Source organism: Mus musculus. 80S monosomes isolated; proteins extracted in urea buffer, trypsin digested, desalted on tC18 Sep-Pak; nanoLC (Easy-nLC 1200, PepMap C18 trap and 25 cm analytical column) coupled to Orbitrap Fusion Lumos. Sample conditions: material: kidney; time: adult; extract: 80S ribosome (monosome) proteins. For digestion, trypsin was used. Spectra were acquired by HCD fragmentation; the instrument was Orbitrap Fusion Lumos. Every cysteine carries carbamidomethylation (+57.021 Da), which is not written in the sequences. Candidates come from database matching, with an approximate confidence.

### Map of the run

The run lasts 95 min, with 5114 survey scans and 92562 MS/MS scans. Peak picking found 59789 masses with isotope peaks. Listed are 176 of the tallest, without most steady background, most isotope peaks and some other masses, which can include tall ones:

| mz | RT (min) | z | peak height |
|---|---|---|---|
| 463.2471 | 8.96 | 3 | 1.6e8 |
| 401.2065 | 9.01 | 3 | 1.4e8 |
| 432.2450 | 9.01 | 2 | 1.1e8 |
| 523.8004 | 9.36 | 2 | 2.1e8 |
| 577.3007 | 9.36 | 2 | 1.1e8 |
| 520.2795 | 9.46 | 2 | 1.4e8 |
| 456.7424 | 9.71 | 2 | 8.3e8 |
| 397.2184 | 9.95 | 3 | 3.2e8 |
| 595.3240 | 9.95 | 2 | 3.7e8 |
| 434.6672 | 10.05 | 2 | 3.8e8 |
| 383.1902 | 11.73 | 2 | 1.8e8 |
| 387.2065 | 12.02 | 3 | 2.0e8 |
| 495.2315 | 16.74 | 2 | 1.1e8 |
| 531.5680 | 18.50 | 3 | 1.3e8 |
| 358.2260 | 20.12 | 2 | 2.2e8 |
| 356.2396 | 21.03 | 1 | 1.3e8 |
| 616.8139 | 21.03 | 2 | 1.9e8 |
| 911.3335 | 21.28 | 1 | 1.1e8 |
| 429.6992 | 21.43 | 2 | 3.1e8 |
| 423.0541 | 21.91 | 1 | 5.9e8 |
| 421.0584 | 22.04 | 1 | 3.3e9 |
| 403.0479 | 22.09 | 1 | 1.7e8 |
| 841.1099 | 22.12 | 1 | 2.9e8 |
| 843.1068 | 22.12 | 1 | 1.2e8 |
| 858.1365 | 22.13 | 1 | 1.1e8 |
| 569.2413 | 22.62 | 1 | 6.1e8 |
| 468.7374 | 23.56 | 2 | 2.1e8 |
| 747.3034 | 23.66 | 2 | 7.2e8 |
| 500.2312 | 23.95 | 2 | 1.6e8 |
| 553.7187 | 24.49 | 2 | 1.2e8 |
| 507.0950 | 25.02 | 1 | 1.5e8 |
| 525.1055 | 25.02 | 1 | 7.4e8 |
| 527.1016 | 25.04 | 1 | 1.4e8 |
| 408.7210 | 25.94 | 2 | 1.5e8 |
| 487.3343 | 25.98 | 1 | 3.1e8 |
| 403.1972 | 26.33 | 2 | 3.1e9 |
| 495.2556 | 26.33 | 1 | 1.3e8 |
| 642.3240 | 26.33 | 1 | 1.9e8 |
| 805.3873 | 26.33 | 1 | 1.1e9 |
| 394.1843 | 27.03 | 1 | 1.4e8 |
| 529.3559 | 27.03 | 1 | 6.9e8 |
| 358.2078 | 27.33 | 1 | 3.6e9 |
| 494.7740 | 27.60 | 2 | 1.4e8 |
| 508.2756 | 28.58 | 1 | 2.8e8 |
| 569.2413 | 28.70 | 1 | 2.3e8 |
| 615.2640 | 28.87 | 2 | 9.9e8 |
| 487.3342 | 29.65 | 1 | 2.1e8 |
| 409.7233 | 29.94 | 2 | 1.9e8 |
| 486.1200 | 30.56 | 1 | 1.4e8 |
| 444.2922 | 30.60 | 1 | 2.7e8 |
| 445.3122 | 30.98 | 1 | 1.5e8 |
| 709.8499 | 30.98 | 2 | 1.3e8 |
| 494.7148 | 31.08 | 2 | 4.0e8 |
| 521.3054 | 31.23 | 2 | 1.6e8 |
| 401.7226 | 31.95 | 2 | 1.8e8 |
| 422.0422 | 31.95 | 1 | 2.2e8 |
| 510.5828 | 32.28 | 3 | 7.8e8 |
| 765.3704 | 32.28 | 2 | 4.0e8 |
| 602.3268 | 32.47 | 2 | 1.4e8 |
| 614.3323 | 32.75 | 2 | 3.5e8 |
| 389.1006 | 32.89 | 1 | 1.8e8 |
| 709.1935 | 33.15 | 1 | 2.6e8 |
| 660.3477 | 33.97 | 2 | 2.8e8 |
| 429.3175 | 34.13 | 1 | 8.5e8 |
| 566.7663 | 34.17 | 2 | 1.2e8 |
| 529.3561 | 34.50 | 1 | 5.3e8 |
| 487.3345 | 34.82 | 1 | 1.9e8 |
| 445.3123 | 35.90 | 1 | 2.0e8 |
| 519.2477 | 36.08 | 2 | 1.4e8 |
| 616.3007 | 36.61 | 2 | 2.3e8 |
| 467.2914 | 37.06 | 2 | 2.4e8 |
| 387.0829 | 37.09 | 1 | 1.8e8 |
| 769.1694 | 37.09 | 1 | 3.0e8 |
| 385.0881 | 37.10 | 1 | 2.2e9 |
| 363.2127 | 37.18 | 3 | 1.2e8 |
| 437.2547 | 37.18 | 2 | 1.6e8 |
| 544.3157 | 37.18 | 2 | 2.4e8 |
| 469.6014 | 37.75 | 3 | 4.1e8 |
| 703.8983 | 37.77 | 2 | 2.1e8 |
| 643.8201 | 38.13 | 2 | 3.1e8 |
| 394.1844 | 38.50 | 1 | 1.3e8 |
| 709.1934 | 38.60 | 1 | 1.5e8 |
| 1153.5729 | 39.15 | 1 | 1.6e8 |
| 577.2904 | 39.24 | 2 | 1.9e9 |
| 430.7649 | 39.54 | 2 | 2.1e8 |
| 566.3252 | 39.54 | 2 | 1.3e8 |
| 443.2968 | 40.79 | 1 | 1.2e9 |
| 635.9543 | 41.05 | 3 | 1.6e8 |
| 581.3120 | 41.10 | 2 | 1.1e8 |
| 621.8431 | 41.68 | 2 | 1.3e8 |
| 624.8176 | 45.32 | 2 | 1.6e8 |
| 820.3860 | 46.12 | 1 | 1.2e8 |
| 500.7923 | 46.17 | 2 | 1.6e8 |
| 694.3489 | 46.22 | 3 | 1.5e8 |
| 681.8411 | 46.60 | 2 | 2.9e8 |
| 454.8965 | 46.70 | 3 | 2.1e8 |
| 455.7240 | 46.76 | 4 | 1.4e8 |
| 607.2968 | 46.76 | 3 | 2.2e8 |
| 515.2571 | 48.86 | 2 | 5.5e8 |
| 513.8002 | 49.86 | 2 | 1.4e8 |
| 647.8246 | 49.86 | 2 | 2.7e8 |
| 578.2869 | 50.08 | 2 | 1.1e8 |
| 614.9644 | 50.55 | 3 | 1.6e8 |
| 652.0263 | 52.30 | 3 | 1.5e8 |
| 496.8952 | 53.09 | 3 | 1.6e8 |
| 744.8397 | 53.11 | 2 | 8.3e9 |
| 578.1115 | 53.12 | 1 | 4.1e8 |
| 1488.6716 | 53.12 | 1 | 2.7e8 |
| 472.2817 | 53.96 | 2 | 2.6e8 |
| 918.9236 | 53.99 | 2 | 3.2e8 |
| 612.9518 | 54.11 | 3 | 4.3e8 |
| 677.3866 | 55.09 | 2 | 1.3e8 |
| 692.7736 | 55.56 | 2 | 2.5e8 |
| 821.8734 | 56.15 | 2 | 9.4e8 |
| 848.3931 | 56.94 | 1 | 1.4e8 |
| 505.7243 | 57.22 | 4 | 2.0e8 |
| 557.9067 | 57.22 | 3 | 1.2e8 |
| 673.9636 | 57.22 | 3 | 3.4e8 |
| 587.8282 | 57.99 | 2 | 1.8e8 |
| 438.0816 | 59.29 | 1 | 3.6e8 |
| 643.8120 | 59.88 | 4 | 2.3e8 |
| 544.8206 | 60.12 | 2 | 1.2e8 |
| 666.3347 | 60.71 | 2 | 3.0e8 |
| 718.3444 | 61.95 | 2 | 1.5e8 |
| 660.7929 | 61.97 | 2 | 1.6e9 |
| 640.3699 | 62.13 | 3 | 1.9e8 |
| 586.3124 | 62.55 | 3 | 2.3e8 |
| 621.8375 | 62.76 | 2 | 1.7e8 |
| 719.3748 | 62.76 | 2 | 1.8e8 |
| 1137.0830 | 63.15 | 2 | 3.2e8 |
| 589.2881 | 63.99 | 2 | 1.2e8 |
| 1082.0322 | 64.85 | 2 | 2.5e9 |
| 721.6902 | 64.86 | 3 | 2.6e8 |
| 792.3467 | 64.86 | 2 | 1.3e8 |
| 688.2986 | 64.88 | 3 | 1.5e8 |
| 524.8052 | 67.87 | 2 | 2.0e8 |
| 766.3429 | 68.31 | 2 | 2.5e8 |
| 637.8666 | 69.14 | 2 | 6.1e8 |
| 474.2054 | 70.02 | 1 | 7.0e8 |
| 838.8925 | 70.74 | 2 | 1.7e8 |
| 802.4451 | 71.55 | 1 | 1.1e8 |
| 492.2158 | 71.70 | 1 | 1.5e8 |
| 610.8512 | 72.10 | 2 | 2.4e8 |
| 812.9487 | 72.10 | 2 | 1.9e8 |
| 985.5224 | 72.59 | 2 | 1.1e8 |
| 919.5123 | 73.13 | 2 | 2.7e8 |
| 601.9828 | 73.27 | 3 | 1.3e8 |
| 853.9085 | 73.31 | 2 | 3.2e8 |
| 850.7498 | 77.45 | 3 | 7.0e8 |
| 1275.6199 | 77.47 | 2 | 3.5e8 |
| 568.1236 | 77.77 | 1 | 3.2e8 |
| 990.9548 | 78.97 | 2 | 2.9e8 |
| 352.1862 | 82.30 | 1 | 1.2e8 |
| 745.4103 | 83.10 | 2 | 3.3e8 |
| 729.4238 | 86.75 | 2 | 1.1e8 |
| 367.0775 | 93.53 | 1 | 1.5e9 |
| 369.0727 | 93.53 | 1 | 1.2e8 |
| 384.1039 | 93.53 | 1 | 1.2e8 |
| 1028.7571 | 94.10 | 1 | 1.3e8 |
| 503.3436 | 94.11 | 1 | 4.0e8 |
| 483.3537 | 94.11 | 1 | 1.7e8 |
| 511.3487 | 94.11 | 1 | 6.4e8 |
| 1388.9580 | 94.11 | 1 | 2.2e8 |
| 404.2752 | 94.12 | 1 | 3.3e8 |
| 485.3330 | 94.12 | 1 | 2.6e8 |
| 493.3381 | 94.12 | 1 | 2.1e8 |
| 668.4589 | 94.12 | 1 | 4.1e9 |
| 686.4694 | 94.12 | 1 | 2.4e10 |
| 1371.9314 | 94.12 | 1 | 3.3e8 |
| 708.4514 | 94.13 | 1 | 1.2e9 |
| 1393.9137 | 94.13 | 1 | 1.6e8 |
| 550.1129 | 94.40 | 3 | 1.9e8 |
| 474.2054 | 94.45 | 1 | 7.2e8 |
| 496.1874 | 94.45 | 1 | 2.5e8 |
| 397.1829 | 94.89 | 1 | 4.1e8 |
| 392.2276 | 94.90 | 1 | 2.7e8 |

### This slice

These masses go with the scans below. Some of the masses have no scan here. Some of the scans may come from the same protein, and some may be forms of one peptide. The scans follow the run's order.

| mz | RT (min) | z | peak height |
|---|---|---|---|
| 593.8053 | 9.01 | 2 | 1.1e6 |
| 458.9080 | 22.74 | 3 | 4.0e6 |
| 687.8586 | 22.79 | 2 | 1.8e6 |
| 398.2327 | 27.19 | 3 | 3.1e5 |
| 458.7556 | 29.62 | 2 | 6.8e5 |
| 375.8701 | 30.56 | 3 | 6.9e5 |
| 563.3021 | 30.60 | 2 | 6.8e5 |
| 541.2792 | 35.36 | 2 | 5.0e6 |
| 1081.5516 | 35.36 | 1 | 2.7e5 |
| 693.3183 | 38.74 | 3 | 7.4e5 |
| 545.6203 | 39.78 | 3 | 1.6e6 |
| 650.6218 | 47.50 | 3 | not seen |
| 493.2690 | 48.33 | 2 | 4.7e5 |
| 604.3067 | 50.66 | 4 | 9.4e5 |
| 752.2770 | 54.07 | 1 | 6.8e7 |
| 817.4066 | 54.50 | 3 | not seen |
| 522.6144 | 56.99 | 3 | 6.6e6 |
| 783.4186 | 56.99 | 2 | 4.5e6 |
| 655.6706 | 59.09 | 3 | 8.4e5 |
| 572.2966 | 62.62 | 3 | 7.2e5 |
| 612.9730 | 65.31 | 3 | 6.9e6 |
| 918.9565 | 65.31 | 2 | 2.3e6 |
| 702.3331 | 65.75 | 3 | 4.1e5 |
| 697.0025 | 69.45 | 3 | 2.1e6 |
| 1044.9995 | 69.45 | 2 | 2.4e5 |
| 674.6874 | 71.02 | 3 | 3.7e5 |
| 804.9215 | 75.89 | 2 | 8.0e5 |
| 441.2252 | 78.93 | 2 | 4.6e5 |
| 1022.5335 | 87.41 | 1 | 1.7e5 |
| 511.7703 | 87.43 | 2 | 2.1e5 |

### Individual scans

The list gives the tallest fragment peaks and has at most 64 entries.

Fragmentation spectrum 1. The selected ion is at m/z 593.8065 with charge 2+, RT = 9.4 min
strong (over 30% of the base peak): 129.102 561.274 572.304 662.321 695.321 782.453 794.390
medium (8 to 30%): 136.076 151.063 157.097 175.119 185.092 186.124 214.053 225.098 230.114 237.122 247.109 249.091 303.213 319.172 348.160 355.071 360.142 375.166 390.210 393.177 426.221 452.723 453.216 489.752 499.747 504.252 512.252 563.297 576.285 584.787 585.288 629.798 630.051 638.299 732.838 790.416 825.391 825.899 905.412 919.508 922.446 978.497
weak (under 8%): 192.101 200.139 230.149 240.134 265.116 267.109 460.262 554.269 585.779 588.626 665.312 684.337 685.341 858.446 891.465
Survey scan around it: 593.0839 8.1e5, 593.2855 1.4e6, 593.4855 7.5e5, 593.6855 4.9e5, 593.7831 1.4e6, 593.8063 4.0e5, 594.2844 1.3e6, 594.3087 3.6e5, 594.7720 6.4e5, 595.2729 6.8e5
What each peak is: none made
Rank 1: unknown

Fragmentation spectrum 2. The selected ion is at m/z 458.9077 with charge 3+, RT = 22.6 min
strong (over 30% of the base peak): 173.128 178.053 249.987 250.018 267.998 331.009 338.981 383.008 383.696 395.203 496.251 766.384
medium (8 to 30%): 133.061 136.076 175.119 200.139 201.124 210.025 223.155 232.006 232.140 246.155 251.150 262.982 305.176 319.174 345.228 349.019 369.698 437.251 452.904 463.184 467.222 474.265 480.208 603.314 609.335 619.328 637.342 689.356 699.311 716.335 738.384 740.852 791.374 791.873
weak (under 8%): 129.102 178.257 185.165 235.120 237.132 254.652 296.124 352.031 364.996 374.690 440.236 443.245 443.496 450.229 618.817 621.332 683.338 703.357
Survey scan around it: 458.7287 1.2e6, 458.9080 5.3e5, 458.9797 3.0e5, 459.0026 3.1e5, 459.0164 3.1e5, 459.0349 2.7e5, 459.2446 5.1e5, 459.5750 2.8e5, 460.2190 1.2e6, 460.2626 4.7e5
What each peak is:
ion	m/z
Y immonium	136.08
y1	175.12
y2	232.14
b4++	254.65
b5++	319.17
b6-H2O++	374.69
b6++	383.70
y3	395.20
b7++	440.24
parent-H2O+++	452.90
y4	496.25
y5	609.34
y10++	619.33
b5	637.34
y6	738.38
b6	766.38
Rank 1: HRLTEEITYGR [0.98]
Source protein: UDP-glucuronosyltransferase 3A2 (Ugt3a2, Q8JZZ0)

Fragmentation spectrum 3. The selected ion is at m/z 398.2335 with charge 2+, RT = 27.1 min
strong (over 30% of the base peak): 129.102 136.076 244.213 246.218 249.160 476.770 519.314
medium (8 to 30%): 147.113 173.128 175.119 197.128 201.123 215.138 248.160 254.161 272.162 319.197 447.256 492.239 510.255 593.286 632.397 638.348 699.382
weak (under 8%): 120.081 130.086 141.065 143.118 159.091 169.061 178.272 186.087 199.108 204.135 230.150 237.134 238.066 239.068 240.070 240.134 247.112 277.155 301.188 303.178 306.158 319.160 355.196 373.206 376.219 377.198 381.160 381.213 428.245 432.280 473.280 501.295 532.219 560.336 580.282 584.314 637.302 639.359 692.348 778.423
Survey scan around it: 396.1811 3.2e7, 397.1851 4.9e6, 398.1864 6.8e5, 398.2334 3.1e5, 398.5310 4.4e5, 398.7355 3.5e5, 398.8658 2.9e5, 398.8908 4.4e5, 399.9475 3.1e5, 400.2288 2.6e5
What each peak is:
ion	m/z
y1-H2O	129.10
y1-NH3	130.09
Y immonium	136.08
y1	147.11
y2-H2O	230.15
y2	248.16
a2	249.16
int(SIA)	272.16
b2	277.16
y3-H2O	301.19
y3	319.20
int(SIAT)	373.21
y4	432.28
y5	519.31
y6	632.40
Rank 1: YLSIATK [0.99]
Source protein: UDP-glucuronosyltransferase 3A2 (Ugt3a2, Q8JZZ0)

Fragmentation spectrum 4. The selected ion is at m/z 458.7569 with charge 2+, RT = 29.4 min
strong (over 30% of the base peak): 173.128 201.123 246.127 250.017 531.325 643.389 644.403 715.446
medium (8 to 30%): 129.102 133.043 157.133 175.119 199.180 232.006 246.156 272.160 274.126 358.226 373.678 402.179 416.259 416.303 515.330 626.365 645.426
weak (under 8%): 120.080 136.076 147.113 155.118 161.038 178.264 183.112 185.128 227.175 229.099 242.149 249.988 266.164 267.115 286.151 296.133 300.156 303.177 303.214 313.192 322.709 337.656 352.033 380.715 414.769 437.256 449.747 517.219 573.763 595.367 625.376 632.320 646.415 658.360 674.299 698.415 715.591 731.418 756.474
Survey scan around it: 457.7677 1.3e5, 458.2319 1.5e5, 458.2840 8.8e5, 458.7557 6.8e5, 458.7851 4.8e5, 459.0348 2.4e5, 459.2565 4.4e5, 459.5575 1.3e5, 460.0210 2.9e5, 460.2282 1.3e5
What each peak is:
ion	m/z
a1	133.04
y1	175.12
a2	246.13
b2	274.13
y2-NH3	286.15
y2	303.18
b3	402.18
y3	416.26
parent-H2O++	449.75
y4	515.33
y5-NH3	626.37
y5	643.39
y6	756.47
Rank 1: CLQVLQR [0.99]
Source protein: Thiamine pyrophosphokinase 1 (Tpk1, Q9R0M5)

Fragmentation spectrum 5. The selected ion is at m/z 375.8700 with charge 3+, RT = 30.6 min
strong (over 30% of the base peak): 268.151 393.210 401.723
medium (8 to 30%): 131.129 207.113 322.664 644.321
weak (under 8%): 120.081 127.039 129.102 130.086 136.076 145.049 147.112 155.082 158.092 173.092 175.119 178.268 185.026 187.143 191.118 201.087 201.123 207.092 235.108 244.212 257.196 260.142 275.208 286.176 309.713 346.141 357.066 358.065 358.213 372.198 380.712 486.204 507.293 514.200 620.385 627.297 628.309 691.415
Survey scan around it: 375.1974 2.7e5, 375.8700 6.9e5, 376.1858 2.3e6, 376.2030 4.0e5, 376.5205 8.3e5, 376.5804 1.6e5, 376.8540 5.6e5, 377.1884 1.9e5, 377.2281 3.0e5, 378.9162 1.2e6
What each peak is:
ion	m/z
F immonium	120.08
y1-H2O	129.10
y1-NH3	130.09
y1	147.11
a2	173.09
b2	201.09
y2-H2O	257.20
y2	275.21
y4	507.29
y5	620.39
y6	691.42
Rank 1: AESFALTMKK [0.90]
Source protein: UDP-glucuronosyltransferase 3A2 (Ugt3a2, Q8JZZ0)

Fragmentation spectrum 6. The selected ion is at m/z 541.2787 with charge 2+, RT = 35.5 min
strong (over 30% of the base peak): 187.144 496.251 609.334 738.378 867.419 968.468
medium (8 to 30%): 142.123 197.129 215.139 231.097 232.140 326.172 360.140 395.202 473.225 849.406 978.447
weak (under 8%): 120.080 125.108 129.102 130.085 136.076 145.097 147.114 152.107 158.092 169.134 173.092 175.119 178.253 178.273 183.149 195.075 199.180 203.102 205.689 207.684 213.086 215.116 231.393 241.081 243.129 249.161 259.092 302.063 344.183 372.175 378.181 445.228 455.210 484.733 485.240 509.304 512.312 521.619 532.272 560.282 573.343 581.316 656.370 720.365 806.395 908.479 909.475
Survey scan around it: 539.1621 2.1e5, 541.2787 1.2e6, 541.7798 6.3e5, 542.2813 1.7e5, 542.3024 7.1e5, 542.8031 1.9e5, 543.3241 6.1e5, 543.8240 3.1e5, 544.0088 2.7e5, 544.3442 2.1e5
Relative to scan 2, the neutral mass is about 293.16 Da lighter. Shared peaks include that scan's y1, y2, y3, y4, y5 and y6. Moved by the same mass: scan 2's b5 to 344.18 (b3 here), b6 to 473.23 (b4 here).
What each peak is:
ion	m/z
Y immonium	136.08
y1-NH3	158.09
y1	175.12
a2	187.14
b2-H2O	197.13
int(TE-CO)	203.10
int(TE-H2O)	213.09
y2-NH3	215.12
b2	215.14
int(TE)	231.10
y2	232.14
int(EE-H2O)	241.08
int(EE)	259.09
b3-H2O	326.17
b3	344.18
int(TEE)	360.14
int(EEI)	372.18
y3	395.20
a4	445.23
b4-H2O	455.21
b4	473.23
y8++	484.73
y4	496.25
parent-H2O++	532.27
y5	609.33
y6-H2O	720.37
y6	738.38
y7-H2O	849.41
y7	867.42
y8	968.47
Rank 1: LTEEITYGR [0.99]
Source protein: UDP-glucuronosyltransferase 3A2 (Ugt3a2, Q8JZZ0)

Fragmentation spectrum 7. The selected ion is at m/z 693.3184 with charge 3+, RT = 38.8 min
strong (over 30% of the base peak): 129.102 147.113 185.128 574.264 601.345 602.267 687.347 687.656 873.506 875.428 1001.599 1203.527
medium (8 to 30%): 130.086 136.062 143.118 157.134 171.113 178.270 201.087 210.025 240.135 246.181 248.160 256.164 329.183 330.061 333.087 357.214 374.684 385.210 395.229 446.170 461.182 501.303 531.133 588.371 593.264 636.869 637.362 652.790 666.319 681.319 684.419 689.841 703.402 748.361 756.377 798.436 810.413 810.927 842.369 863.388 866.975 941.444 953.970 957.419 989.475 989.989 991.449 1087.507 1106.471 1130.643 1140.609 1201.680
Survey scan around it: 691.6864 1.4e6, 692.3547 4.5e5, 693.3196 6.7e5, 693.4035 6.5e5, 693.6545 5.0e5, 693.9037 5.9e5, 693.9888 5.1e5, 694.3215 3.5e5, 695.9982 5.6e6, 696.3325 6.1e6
What each peak is:
ion	m/z
y1-H2O	129.10
y1-NH3	130.09
y1	147.11
y2	248.16
int(GCD)	333.09
y6++	374.68
y3	395.23
int(GCDL)	446.17
b4	461.18
b5	574.26
y10-H2O++	593.26
y10++	602.27
y11++	652.79
b6	687.35
y6	748.36
b7-H2O	756.38
b15++	842.37
y7	863.39
b8	875.43
b17-H2O++	957.42
y8	991.45
b10	1087.51
y9	1106.47
y10	1203.53
Rank 1: KGCDLISTPDQDHTDFTK [0.99]
Source protein: Thiamine pyrophosphokinase 1 (Tpk1, Q9R0M5)
Probable co-eluting peptide: LAAEKGIDLTQVK (2+, m/z 693.40): b2 185.13, y2 246.18, b3 256.16, b4 385.21, y5 588.37, y6 703.40, b8 798.44, y8 873.51, y9 1001.60, y10 1130.64, y11 1201.68

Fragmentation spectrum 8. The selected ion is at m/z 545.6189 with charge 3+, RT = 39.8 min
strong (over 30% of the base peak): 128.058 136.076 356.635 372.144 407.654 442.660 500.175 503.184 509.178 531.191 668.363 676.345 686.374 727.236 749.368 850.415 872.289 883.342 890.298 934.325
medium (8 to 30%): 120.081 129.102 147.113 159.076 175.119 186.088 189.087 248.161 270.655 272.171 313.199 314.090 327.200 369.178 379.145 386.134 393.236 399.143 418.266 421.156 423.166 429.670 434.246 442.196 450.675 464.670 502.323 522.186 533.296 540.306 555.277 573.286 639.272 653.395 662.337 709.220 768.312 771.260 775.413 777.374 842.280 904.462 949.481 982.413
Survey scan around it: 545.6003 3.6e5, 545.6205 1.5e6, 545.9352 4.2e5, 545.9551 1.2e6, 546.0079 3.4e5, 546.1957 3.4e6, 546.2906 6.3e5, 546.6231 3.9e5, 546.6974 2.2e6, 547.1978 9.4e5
What each peak is:
ion	m/z
y1-H2O	129.10
y1	147.11
a2	189.09
y2	248.16
y4	418.27
b4-H2O	442.20
y5	533.30
b5-H2O	555.28
b5	573.29
y6	662.34
b6-H2O	668.36
b6	686.37
y7	749.37
y8	850.42
y9	949.48
Rank 1: ESKDILVTSEDGITK [0.99]
Source protein: Enoyl-CoA delta isomerase 2 (Eci2, Q9WUR2) (or a close relative)
Probable co-eluting peptide: RVHFLVDEGYEDR (3+, m/z 545.60): y1 175.12, b3 393.24, b4 540.31, y5 639.27, y6 768.31, y7 883.34, y8 982.41

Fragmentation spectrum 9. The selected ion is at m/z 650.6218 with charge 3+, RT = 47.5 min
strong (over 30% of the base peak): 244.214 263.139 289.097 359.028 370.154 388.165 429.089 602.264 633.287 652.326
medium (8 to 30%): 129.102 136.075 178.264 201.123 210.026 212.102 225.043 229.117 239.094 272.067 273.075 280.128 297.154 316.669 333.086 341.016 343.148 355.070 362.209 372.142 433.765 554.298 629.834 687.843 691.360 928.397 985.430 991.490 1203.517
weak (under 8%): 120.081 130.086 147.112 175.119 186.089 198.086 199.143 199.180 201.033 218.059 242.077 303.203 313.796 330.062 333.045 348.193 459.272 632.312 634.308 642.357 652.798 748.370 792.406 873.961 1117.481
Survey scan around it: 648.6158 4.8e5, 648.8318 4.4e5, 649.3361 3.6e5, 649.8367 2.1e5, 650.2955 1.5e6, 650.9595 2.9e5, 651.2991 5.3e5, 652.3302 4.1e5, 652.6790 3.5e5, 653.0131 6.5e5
Compared with scan 7, the neutral mass is about 128.09 Da lighter. The peaks in common include scan 7's y1, y6, y10, y10++ and y11++. Moved by the same mass: that scan's b4 to 333.09 (b3 here).
What each peak is:
ion	m/z
F immonium	120.08
y1-H2O	129.10
y1-NH3	130.09
y1	147.11
b2	218.06
y5-H2O++	297.15
b3	333.09
y10++	602.26
y11++	652.80
y6	748.37
y10	1203.52
Rank 1: GCDLISTPDQDHTDFTK [0.90]
Source protein: Thiamine pyrophosphokinase 1 (Tpk1, Q9R0M5)

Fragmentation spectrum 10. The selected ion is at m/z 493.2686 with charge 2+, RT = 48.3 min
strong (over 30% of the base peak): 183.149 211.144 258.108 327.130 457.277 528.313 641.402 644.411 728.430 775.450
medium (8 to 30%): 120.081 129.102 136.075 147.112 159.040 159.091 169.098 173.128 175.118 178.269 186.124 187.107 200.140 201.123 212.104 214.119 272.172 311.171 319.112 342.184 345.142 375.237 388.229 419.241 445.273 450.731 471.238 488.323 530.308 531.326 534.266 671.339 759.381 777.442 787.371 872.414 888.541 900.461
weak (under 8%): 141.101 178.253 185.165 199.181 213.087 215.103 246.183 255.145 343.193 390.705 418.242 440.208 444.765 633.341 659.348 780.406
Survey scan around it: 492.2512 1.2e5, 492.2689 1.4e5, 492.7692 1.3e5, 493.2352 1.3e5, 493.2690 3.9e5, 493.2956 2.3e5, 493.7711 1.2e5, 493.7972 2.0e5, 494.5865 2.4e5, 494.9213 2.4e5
What each peak is:
ion	m/z
y1-H2O	129.10
y1	147.11
b1	159.04
y2	246.18
b2	258.11
int(PNV)	311.17
b3-H2O	327.13
y3-NH3	343.19
b3	345.14
b4-H2O	440.21
y4	457.28
y5	528.31
y6	641.40
y7	728.43
Rank 1: [Carbamyl]-DVSLAPNVK [0.90]
Source protein: UDP-glucuronosyltransferase 3A2 (Ugt3a2, Q8JZZ0) (or a close relative)

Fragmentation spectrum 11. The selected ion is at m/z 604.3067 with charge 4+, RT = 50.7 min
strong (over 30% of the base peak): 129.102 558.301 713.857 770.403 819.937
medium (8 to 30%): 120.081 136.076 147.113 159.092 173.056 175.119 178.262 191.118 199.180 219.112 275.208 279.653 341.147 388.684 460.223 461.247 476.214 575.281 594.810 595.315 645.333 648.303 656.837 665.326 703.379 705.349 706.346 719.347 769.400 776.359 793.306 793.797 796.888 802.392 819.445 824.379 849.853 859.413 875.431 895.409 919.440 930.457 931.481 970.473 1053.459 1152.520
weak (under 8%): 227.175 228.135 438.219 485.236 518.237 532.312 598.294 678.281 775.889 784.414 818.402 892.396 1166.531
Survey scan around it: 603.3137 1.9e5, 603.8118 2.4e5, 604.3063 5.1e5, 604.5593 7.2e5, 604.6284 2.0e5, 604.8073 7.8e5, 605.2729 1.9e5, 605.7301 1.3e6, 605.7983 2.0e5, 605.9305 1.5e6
What each peak is:
ion	m/z
y1-H2O	129.10
Y immonium	136.08
y1	147.11
W immonium	159.09
b1	173.06
int(QV)	228.14
y2	275.21
b6++	388.68
b7++	438.22
int(PSYQ)	476.21
b4	485.24
y4	532.31
int(PSYQV)	575.28
b5	648.30
y10++	656.84
y17+++	705.35
y11++	713.86
y12++	770.40
b6	776.36
b13++	819.94
b7	875.43
y8	970.47
Rank 1: [Carbamyl]-EKPSYQVINWRPPEDQEKK [0.80]
Source protein: UDP-glucuronosyltransferase 3A2 (Ugt3a2, Q8JZZ0), if the peptide is right

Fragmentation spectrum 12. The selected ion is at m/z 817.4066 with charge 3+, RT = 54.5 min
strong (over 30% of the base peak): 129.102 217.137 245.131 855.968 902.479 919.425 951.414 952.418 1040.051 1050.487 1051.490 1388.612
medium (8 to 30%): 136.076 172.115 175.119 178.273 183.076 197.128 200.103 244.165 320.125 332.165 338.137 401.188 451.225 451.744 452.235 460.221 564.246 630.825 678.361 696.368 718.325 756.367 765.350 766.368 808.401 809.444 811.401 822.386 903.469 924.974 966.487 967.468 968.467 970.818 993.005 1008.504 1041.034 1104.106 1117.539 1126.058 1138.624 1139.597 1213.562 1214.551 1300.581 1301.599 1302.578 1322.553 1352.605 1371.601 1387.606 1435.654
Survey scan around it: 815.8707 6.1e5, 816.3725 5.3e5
What each peak is:
ion	m/z
y1-H2O	129.10
Y immonium	136.08
b2-NH3	183.08
b2	200.10
y8++	451.74
b12++	718.33
b13-NH3++	766.37
parent-H2O+++	811.40
y15++	855.97
y8	902.48
b16++	967.47
y19-NH3++	1117.54
y19++	1126.06
b11	1322.55
b12	1435.65
Rank 1: AQFDYDPQKDNLIPCKEAGLK [0.90]
Source protein: 55 kDa erythrocyte membrane protein (Mpp1, P70290)
Probable co-eluting peptide: MISSYVGENAEFER (2+, m/z 816.37): y1 175.12, b2 245.13, b3 332.17, y6 765.35, y8 951.41, y9 1050.49, y11 1300.58

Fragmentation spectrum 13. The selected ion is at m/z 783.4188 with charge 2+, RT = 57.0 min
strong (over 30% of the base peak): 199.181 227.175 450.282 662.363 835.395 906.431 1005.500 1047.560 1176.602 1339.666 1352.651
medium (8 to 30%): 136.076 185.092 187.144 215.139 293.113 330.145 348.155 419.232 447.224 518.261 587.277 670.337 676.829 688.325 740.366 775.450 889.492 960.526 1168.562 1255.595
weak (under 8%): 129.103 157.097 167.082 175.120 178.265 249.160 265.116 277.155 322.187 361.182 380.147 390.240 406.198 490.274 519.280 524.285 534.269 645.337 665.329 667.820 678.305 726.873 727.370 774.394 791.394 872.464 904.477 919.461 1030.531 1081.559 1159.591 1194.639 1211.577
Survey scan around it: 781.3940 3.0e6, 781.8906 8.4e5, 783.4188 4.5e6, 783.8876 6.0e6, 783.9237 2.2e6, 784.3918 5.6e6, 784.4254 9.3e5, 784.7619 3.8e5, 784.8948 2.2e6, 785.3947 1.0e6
What each peak is:
ion	m/z
y1-H2O	129.10
Y immonium	136.08
a2	199.18
b2	227.18
int(LY-CO)	249.16
int(YE-CO)	265.12
int(LY)	277.16
int(YE)	293.11
int(YES)	380.15
b3	390.24
int(LYE)	406.20
y3	450.28
b4	519.28
y9++	524.29
y5-NH3	645.34
y5	662.36
y11++	670.34
y12++	726.87
y12++ M+1	727.37
y6	775.45
b7	791.39
y7-NH3	872.46
y7	889.49
b8	904.48
y8	960.53
y9-NH3	1030.53
y9	1047.56
y10	1176.60
y11	1339.67
Rank 1: LLYESANIPDFRK [0.99]
Source protein: UDP-glucuronosyltransferase 3A2 (Ugt3a2, Q8JZZ0)
Probable co-eluting peptide: ITPSYVAFTPEGER (2+, m/z 783.89): y1 175.12, b2 215.14, y3 361.18, y5 587.28, y6 688.33, y7 835.40, y8 906.43, y9 1005.50, y10 1168.56, y11 1255.60, y12 1352.65

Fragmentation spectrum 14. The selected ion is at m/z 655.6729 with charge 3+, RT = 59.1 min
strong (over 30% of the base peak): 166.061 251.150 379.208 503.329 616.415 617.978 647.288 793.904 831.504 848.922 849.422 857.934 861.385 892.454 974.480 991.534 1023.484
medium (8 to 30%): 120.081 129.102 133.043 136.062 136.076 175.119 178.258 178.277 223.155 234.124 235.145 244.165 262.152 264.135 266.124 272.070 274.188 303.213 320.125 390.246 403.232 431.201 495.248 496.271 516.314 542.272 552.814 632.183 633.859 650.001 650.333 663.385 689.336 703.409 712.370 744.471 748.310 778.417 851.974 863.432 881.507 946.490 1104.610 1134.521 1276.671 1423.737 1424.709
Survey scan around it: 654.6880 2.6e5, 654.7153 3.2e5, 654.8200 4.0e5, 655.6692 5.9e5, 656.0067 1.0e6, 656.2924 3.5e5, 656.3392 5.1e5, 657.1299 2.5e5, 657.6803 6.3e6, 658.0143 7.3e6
What each peak is:
ion	m/z
F immonium	120.08
y1-H2O	129.10
C(cam) immonium	133.04
Y immonium	136.08
a2	223.16
b2	251.15
int(HQ)	266.12
y2	303.21
int(FGD)	320.13
b3	379.21
y3	390.25
b7++	431.20
y8++	496.27
y4	503.33
b4	542.27
y9++	552.81
y5	616.42
y15+++	617.98
parent-NH3+++	650.00
parent-NH3+++ M+1	650.33
b5	689.34
y12++	712.37
y6	744.47
y13++	793.90
y7	831.50
y14-H2O++	848.92
y14-NH3++	849.42
y14++	857.93
b7	861.39
b8	974.48
y8	991.53
y9	1104.61
y11	1276.67
y12	1423.74
Rank 1: IHQYFGDLCSQLLSRK [0.99]
Source protein: UDP-glucuronosyltransferase 3A2 (Ugt3a2, Q8JZZ0)
Probable co-eluting peptide: QCMNDFLEVR (2+, m/z 656.30): y1 175.12, y2 274.19, y3 403.23, y4 516.31, y5 663.39, y7 892.45

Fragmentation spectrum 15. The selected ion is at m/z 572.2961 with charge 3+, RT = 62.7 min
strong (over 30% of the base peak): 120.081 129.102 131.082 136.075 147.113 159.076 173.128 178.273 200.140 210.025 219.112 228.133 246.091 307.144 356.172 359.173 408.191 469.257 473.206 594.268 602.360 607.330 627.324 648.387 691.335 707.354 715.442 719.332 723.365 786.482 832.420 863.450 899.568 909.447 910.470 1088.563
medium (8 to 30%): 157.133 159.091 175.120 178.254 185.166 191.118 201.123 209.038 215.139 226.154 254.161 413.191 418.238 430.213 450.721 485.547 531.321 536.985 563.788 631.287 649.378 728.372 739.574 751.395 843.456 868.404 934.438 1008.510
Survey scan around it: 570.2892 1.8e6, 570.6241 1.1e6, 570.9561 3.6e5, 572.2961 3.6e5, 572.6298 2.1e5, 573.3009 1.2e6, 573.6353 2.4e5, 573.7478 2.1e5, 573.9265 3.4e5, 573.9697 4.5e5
What each peak is:
ion	m/z
F immonium	120.08
y1-H2O	129.10
a2	131.08
y1	147.11
b2	159.08
W immonium	159.09
y2	307.14
int(FAH)	356.17
b4-H2O	359.17
y3	408.19
int(FAHL)	469.26
y4	594.27
b6	627.32
y5	707.35
y7	863.45
b9	909.45
y9	1088.56
Rank 1: SAFAHLPQGVLWTCK [0.99]
Source protein: UDP-glucuronosyltransferase 3A2 (Ugt3a2, Q8JZZ0) (or a close relative)

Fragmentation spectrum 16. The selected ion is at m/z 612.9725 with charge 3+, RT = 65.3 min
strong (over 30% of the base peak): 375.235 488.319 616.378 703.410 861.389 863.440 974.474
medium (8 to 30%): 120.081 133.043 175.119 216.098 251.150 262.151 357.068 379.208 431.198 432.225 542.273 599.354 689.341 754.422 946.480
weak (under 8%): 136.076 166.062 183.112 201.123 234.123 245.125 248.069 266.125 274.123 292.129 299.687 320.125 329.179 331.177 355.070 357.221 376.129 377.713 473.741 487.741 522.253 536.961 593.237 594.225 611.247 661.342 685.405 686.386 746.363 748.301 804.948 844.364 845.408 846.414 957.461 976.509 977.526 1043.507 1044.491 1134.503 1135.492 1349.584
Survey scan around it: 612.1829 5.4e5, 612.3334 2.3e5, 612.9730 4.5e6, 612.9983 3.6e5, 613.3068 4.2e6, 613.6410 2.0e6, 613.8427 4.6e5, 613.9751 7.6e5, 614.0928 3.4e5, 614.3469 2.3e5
Relative to scan 14, the neutral mass is about 128.10 Da lighter. Recurring here: that scan's b2, b3, b4, b5, b7, b7++ and b8. Shifted by that mass: scan 14's y3 to 262.15 (y2 here), y4 to 375.24 (y3 here), y5 to 488.32 (y4 here), y6 to 616.38 (y5 here), y7 to 703.41 (y6 here).
What each peak is:
ion	m/z
F immonium	120.08
C(cam) immonium	133.04
Y immonium	136.08
y1	175.12
int(LS-H2O)	183.11
int(LS)	201.12
int(SQ)	216.10
y2-NH3	245.13
int(CS)	248.07
b2	251.15
y2	262.15
int(HQ)	266.13
int(LC)	274.12
int(QY)	292.13
y5-H2O++	299.69
int(FGD)	320.13
int(SQL)	329.18
y3-H2O	357.22
y3	375.24
int(CSQ)	376.13
b3	379.21
b7++	431.20
y7++	432.23
b8++	487.74
y4	488.32
b4	542.27
y5-NH3	599.35
y5	616.38
a5	661.34
y6-H2O	685.41
y6-NH3	686.39
b5	689.34
y6	703.41
b6	746.36
b7-NH3	844.36
y7-NH3	846.41
b7	861.39
y7	863.44
a8	946.48
b8	974.47
b9	1134.50
b11	1349.58
Rank 1: IHQYFGDLCSQLLSR [0.99]
Source protein: UDP-glucuronosyltransferase 3A2 (Ugt3a2, Q8JZZ0)

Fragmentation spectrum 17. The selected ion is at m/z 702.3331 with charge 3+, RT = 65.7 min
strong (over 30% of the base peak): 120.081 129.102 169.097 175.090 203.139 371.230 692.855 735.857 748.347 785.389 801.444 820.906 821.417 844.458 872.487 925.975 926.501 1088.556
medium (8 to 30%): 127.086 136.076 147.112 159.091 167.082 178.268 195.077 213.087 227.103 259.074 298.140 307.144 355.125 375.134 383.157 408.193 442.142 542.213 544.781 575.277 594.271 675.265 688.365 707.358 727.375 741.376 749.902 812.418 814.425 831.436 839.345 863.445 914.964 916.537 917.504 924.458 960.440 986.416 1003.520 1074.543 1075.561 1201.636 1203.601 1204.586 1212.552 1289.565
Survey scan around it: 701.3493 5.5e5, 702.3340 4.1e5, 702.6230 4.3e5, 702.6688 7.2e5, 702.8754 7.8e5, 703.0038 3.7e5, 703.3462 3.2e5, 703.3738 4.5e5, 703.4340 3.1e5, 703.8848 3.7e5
Relative to scan 15, the neutral mass is about 390.11 Da heavier. The peaks in common include that scan's y1, y2, y3, y4, y5, y7 and y9.
What each peak is:
ion	m/z
F immonium	120.08
y1-H2O	129.10
y1	147.11
W immonium	159.09
b2-CH4SO	213.09
b2-H2O	259.07
y2	307.14
y3	408.19
y9++	544.78
y4	594.27
y5	707.36
y14++	814.43
y7	863.45
y16++	914.96
y9	1088.56
y10	1201.64
Rank 1: EM[Oxidation]NSAFAHLPQGVLWTCK [0.99]
Source protein: UDP-glucuronosyltransferase 3A2 (Ugt3a2, Q8JZZ0) (or a close relative)
Probable co-eluting peptide: QAEAMALLAEAER (2+, m/z 701.85): y5 575.28, y6 688.37, y7 801.44, y8 872.49, y9 1003.52, y11 1203.60

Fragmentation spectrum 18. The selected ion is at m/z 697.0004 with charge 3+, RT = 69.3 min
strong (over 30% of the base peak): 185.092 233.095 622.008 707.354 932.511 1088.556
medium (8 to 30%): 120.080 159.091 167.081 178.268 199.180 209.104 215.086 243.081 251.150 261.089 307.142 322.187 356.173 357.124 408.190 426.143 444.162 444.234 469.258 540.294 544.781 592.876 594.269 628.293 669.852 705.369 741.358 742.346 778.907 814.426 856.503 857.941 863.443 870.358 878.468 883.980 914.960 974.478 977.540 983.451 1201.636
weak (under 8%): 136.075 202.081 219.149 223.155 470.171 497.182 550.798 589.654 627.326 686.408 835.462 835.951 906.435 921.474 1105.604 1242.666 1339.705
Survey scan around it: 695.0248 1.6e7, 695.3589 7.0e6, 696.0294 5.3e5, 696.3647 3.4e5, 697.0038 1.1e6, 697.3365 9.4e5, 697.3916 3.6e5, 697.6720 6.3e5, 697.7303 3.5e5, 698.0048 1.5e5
Compared with scan 17, the neutral mass is about 16.00 Da lighter. The peaks in common include scan 17's y4, y5, y7, y9, y9++, y10, y14++ and y16++.
What each peak is:
ion	m/z
F immonium	120.08
W immonium	159.09
int(NS)	202.08
int(AH)	209.10
int(HL-CO)	223.16
a2	233.10
b2-H2O	243.08
int(HL)	251.15
b2	261.09
y2	307.14
int(AHL)	322.19
int(FAH)	356.17
b3-H2O	357.12
y3	408.19
int(FAHL)	469.26
y9++	544.78
y4	594.27
y11++	669.85
y12++	705.37
y5	707.35
y13++	778.91
y14++	814.43
y15++	857.94
y7	863.44
b8-H2O	870.36
y16++	914.96
y8-NH3	974.48
y9	1088.56
y10	1201.64
Rank 1: EMNSAFAHLPQGVLWTCK [0.99]
Source protein: UDP-glucuronosyltransferase 3A2 (Ugt3a2, Q8JZZ0) (or a close relative)

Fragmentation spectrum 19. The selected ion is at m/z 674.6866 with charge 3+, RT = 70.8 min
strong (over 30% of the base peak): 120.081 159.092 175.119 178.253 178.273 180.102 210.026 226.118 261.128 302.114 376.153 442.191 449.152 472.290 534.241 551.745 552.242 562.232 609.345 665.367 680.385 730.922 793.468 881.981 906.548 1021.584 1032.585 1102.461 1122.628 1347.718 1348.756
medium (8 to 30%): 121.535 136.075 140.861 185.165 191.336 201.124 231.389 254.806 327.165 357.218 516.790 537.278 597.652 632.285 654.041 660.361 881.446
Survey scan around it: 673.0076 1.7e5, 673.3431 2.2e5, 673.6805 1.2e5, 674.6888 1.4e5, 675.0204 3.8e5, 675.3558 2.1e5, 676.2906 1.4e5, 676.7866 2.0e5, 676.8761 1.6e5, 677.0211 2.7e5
What each peak is:
ion	m/z
W immonium	159.09
y1	175.12
int(SI)	201.12
int(PQ)	226.12
b2	261.13
int(DW)	302.11
int(PQT)	327.17
y3-H2O	357.22
b3	376.15
int(PQTD)	442.19
int(M[Oxidation]DW)	449.15
y4	472.29
a4	534.24
b4	562.23
y5	609.35
y12-H2O++	665.37
y6	680.39
y13++	730.92
y7	793.47
y8	906.55
y9	1021.58
y10	1122.63
y12	1347.72
Rank 1: IM[Oxidation]DWLPQTDLLAHPSIR [0.99]
Source protein: UDP-glucuronosyltransferase 3A2 (Ugt3a2, Q8JZZ0)

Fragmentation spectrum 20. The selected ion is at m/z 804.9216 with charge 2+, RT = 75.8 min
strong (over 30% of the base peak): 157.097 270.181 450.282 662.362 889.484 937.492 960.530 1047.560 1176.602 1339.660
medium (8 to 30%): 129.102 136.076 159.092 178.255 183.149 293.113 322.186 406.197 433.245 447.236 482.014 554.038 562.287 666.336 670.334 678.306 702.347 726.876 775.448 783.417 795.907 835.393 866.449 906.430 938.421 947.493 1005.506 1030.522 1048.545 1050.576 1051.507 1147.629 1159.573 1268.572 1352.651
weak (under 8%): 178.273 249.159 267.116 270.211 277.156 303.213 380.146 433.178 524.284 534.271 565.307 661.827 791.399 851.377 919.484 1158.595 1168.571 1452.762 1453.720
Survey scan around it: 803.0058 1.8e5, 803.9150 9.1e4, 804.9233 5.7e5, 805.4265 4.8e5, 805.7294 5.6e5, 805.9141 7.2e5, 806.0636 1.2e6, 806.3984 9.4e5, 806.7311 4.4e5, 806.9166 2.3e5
Compared with scan 13, the neutral mass is about 43.01 Da heavier. Shared peaks include that scan's y7, y8, y9, y9++, y10, y11, y11++ and y12++. Shifted by that mass: that scan's b2 to 270.18, b3 to 433.25, b4 to 562.29, b8 to 947.49.
What each peak is:
ion	m/z
a1	129.10
Y immonium	136.08
b1	157.10
int(LY-CO)	249.16
b2	270.18
int(LY)	277.16
int(YE)	293.11
y2	303.21
int(YES)	380.15
int(LYE)	406.20
b3	433.25
y3	450.28
y9++	524.28
b4	562.29
y4	565.31
y11-NH3++	661.83
y5	662.36
y11++	670.33
b6-H2O	702.35
y12++	726.88
y6	775.45
parent-H2O++	795.91
y7	889.48
a8	919.48
b8	947.49
y8	960.53
y9-NH3	1030.52
y9	1047.56
y10-H2O	1158.60
b10	1159.57
y10	1176.60
y11	1339.66
y12	1452.76
Rank 1: [Carbamyl]-LLYESANIPDFRK [0.90]
Source protein: UDP-glucuronosyltransferase 3A2 (Ugt3a2, Q8JZZ0)

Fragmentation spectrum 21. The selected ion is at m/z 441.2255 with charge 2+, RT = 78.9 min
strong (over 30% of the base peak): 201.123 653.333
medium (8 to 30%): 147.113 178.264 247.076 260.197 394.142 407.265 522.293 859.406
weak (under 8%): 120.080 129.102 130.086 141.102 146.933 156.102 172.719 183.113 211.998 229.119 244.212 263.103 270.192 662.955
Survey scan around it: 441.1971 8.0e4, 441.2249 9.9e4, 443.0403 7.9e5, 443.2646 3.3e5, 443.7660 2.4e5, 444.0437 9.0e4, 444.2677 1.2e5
What each peak is:
ion	m/z
F immonium	120.08
y1-H2O	129.10
y1-NH3	130.09
y1	147.11
a2	201.12
b2	229.12
int(MD)	247.08
y2	260.20
int(DF)	263.10
int(MDF)	394.14
y3	407.27
y4	522.29
y5	653.33
Rank 1: DIMDFLK [0.99]
Source protein: UDP-glucuronosyltransferase 3A2 (Ugt3a2, Q8JZZ0)

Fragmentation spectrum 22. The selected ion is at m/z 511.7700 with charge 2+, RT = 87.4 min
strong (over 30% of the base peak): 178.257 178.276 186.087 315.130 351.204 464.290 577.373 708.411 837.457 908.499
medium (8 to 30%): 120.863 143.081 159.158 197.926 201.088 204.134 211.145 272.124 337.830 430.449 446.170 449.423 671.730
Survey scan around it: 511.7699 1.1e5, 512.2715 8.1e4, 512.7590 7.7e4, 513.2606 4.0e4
What each peak is:
ion	m/z
b2	186.09
int(AE)	201.09
y2	204.13
b3	315.13
y3	351.20
b4	446.17
y4	464.29
y5	577.37
y6	708.41
y7	837.46
y8	908.50
Rank 1: [Carbamyl]-AAEMLLFGK [0.85]
Source protein: Enoyl-CoA delta isomerase 2 (Eci2, Q9WUR2) (or a close relative)

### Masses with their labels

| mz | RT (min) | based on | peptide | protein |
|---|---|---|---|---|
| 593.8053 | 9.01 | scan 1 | unlabelled | - |
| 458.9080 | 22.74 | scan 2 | HRLTEEITYGR | Ugt3a2 |
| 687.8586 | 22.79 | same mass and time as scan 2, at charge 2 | HRLTEEITYGR | Ugt3a2 |
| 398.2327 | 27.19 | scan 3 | YLSIATK | Ugt3a2 |
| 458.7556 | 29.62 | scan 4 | CLQVLQR | Tpk1 |
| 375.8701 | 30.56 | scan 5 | AESFALTMKK | Ugt3a2 |
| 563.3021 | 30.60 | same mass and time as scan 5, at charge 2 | AESFALTMKK | Ugt3a2 |
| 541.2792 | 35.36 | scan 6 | LTEEITYGR | Ugt3a2 |
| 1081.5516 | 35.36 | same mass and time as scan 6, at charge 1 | LTEEITYGR | Ugt3a2 |
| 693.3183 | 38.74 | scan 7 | KGCDLISTPDQDHTDFTK | Tpk1 |
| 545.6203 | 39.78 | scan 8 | ESKDILVTSEDGITK | Eci2 (or a close relative) |
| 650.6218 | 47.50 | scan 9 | GCDLISTPDQDHTDFTK | Tpk1 |
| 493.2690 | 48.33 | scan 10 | [Carbamyl]-DVSLAPNVK | Ugt3a2 (or a close relative) |
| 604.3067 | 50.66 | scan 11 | [Carbamyl]-EKPSYQVINWRPPEDQEKK (uncertain) | Ugt3a2, if the peptide is right |
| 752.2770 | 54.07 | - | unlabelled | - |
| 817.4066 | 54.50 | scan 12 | AQFDYDPQKDNLIPCKEAGLK | Mpp1 |
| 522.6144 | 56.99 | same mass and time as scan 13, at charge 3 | LLYESANIPDFRK | Ugt3a2 |
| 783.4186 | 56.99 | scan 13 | LLYESANIPDFRK | Ugt3a2 |
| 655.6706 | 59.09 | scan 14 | IHQYFGDLCSQLLSRK | Ugt3a2 |
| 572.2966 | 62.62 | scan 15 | SAFAHLPQGVLWTCK | Ugt3a2 (or a close relative) |
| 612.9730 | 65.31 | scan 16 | IHQYFGDLCSQLLSR | Ugt3a2 |
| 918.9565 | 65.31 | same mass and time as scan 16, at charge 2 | IHQYFGDLCSQLLSR | Ugt3a2 |
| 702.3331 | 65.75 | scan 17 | EM[Oxidation]NSAFAHLPQGVLWTCK | Ugt3a2 (or a close relative) |
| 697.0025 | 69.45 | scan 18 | EMNSAFAHLPQGVLWTCK | Ugt3a2 (or a close relative) |
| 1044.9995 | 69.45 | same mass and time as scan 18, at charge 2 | EMNSAFAHLPQGVLWTCK | Ugt3a2 (or a close relative) |
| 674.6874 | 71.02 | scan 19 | IM[Oxidation]DWLPQTDLLAHPSIR | Ugt3a2 |
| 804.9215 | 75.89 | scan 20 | [Carbamyl]-LLYESANIPDFRK | Ugt3a2 |
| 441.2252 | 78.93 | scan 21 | DIMDFLK | Ugt3a2 |
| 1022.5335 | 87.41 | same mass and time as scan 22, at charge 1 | [Carbamyl]-AAEMLLFGK | Eci2 (or a close relative) |
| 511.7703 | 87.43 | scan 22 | [Carbamyl]-AAEMLLFGK | Eci2 (or a close relative) |

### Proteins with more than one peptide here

- Scans 2, 3, 5, 6, 10, 13, 14, 15, 16, 17, 18, 19, 20 and 21: 12 peptides of UDP-glucuronosyltransferase 3A2 (Ugt3a2, Q8JZZ0). These scans cover residues 56-68, 93-103, 112-134, 315-332, 339-364, 417-426 and 513-519 of its 523 residues. 3 of the peptides could also come from a close relative. Scan 11 may belong here too.
- Scans 4, 7 and 9: 3 peptides of Thiamine pyrophosphokinase 1 (Tpk1, Q9R0M5). These scans cover residues 86-110 of its 243 residues.
- Scans 8 and 22: 2 peptides of Enoyl-CoA delta isomerase 2 (Eci2, Q9WUR2). These scans cover residues 136-150 and 293-301 of its 391 residues. Each could also come from a close relative.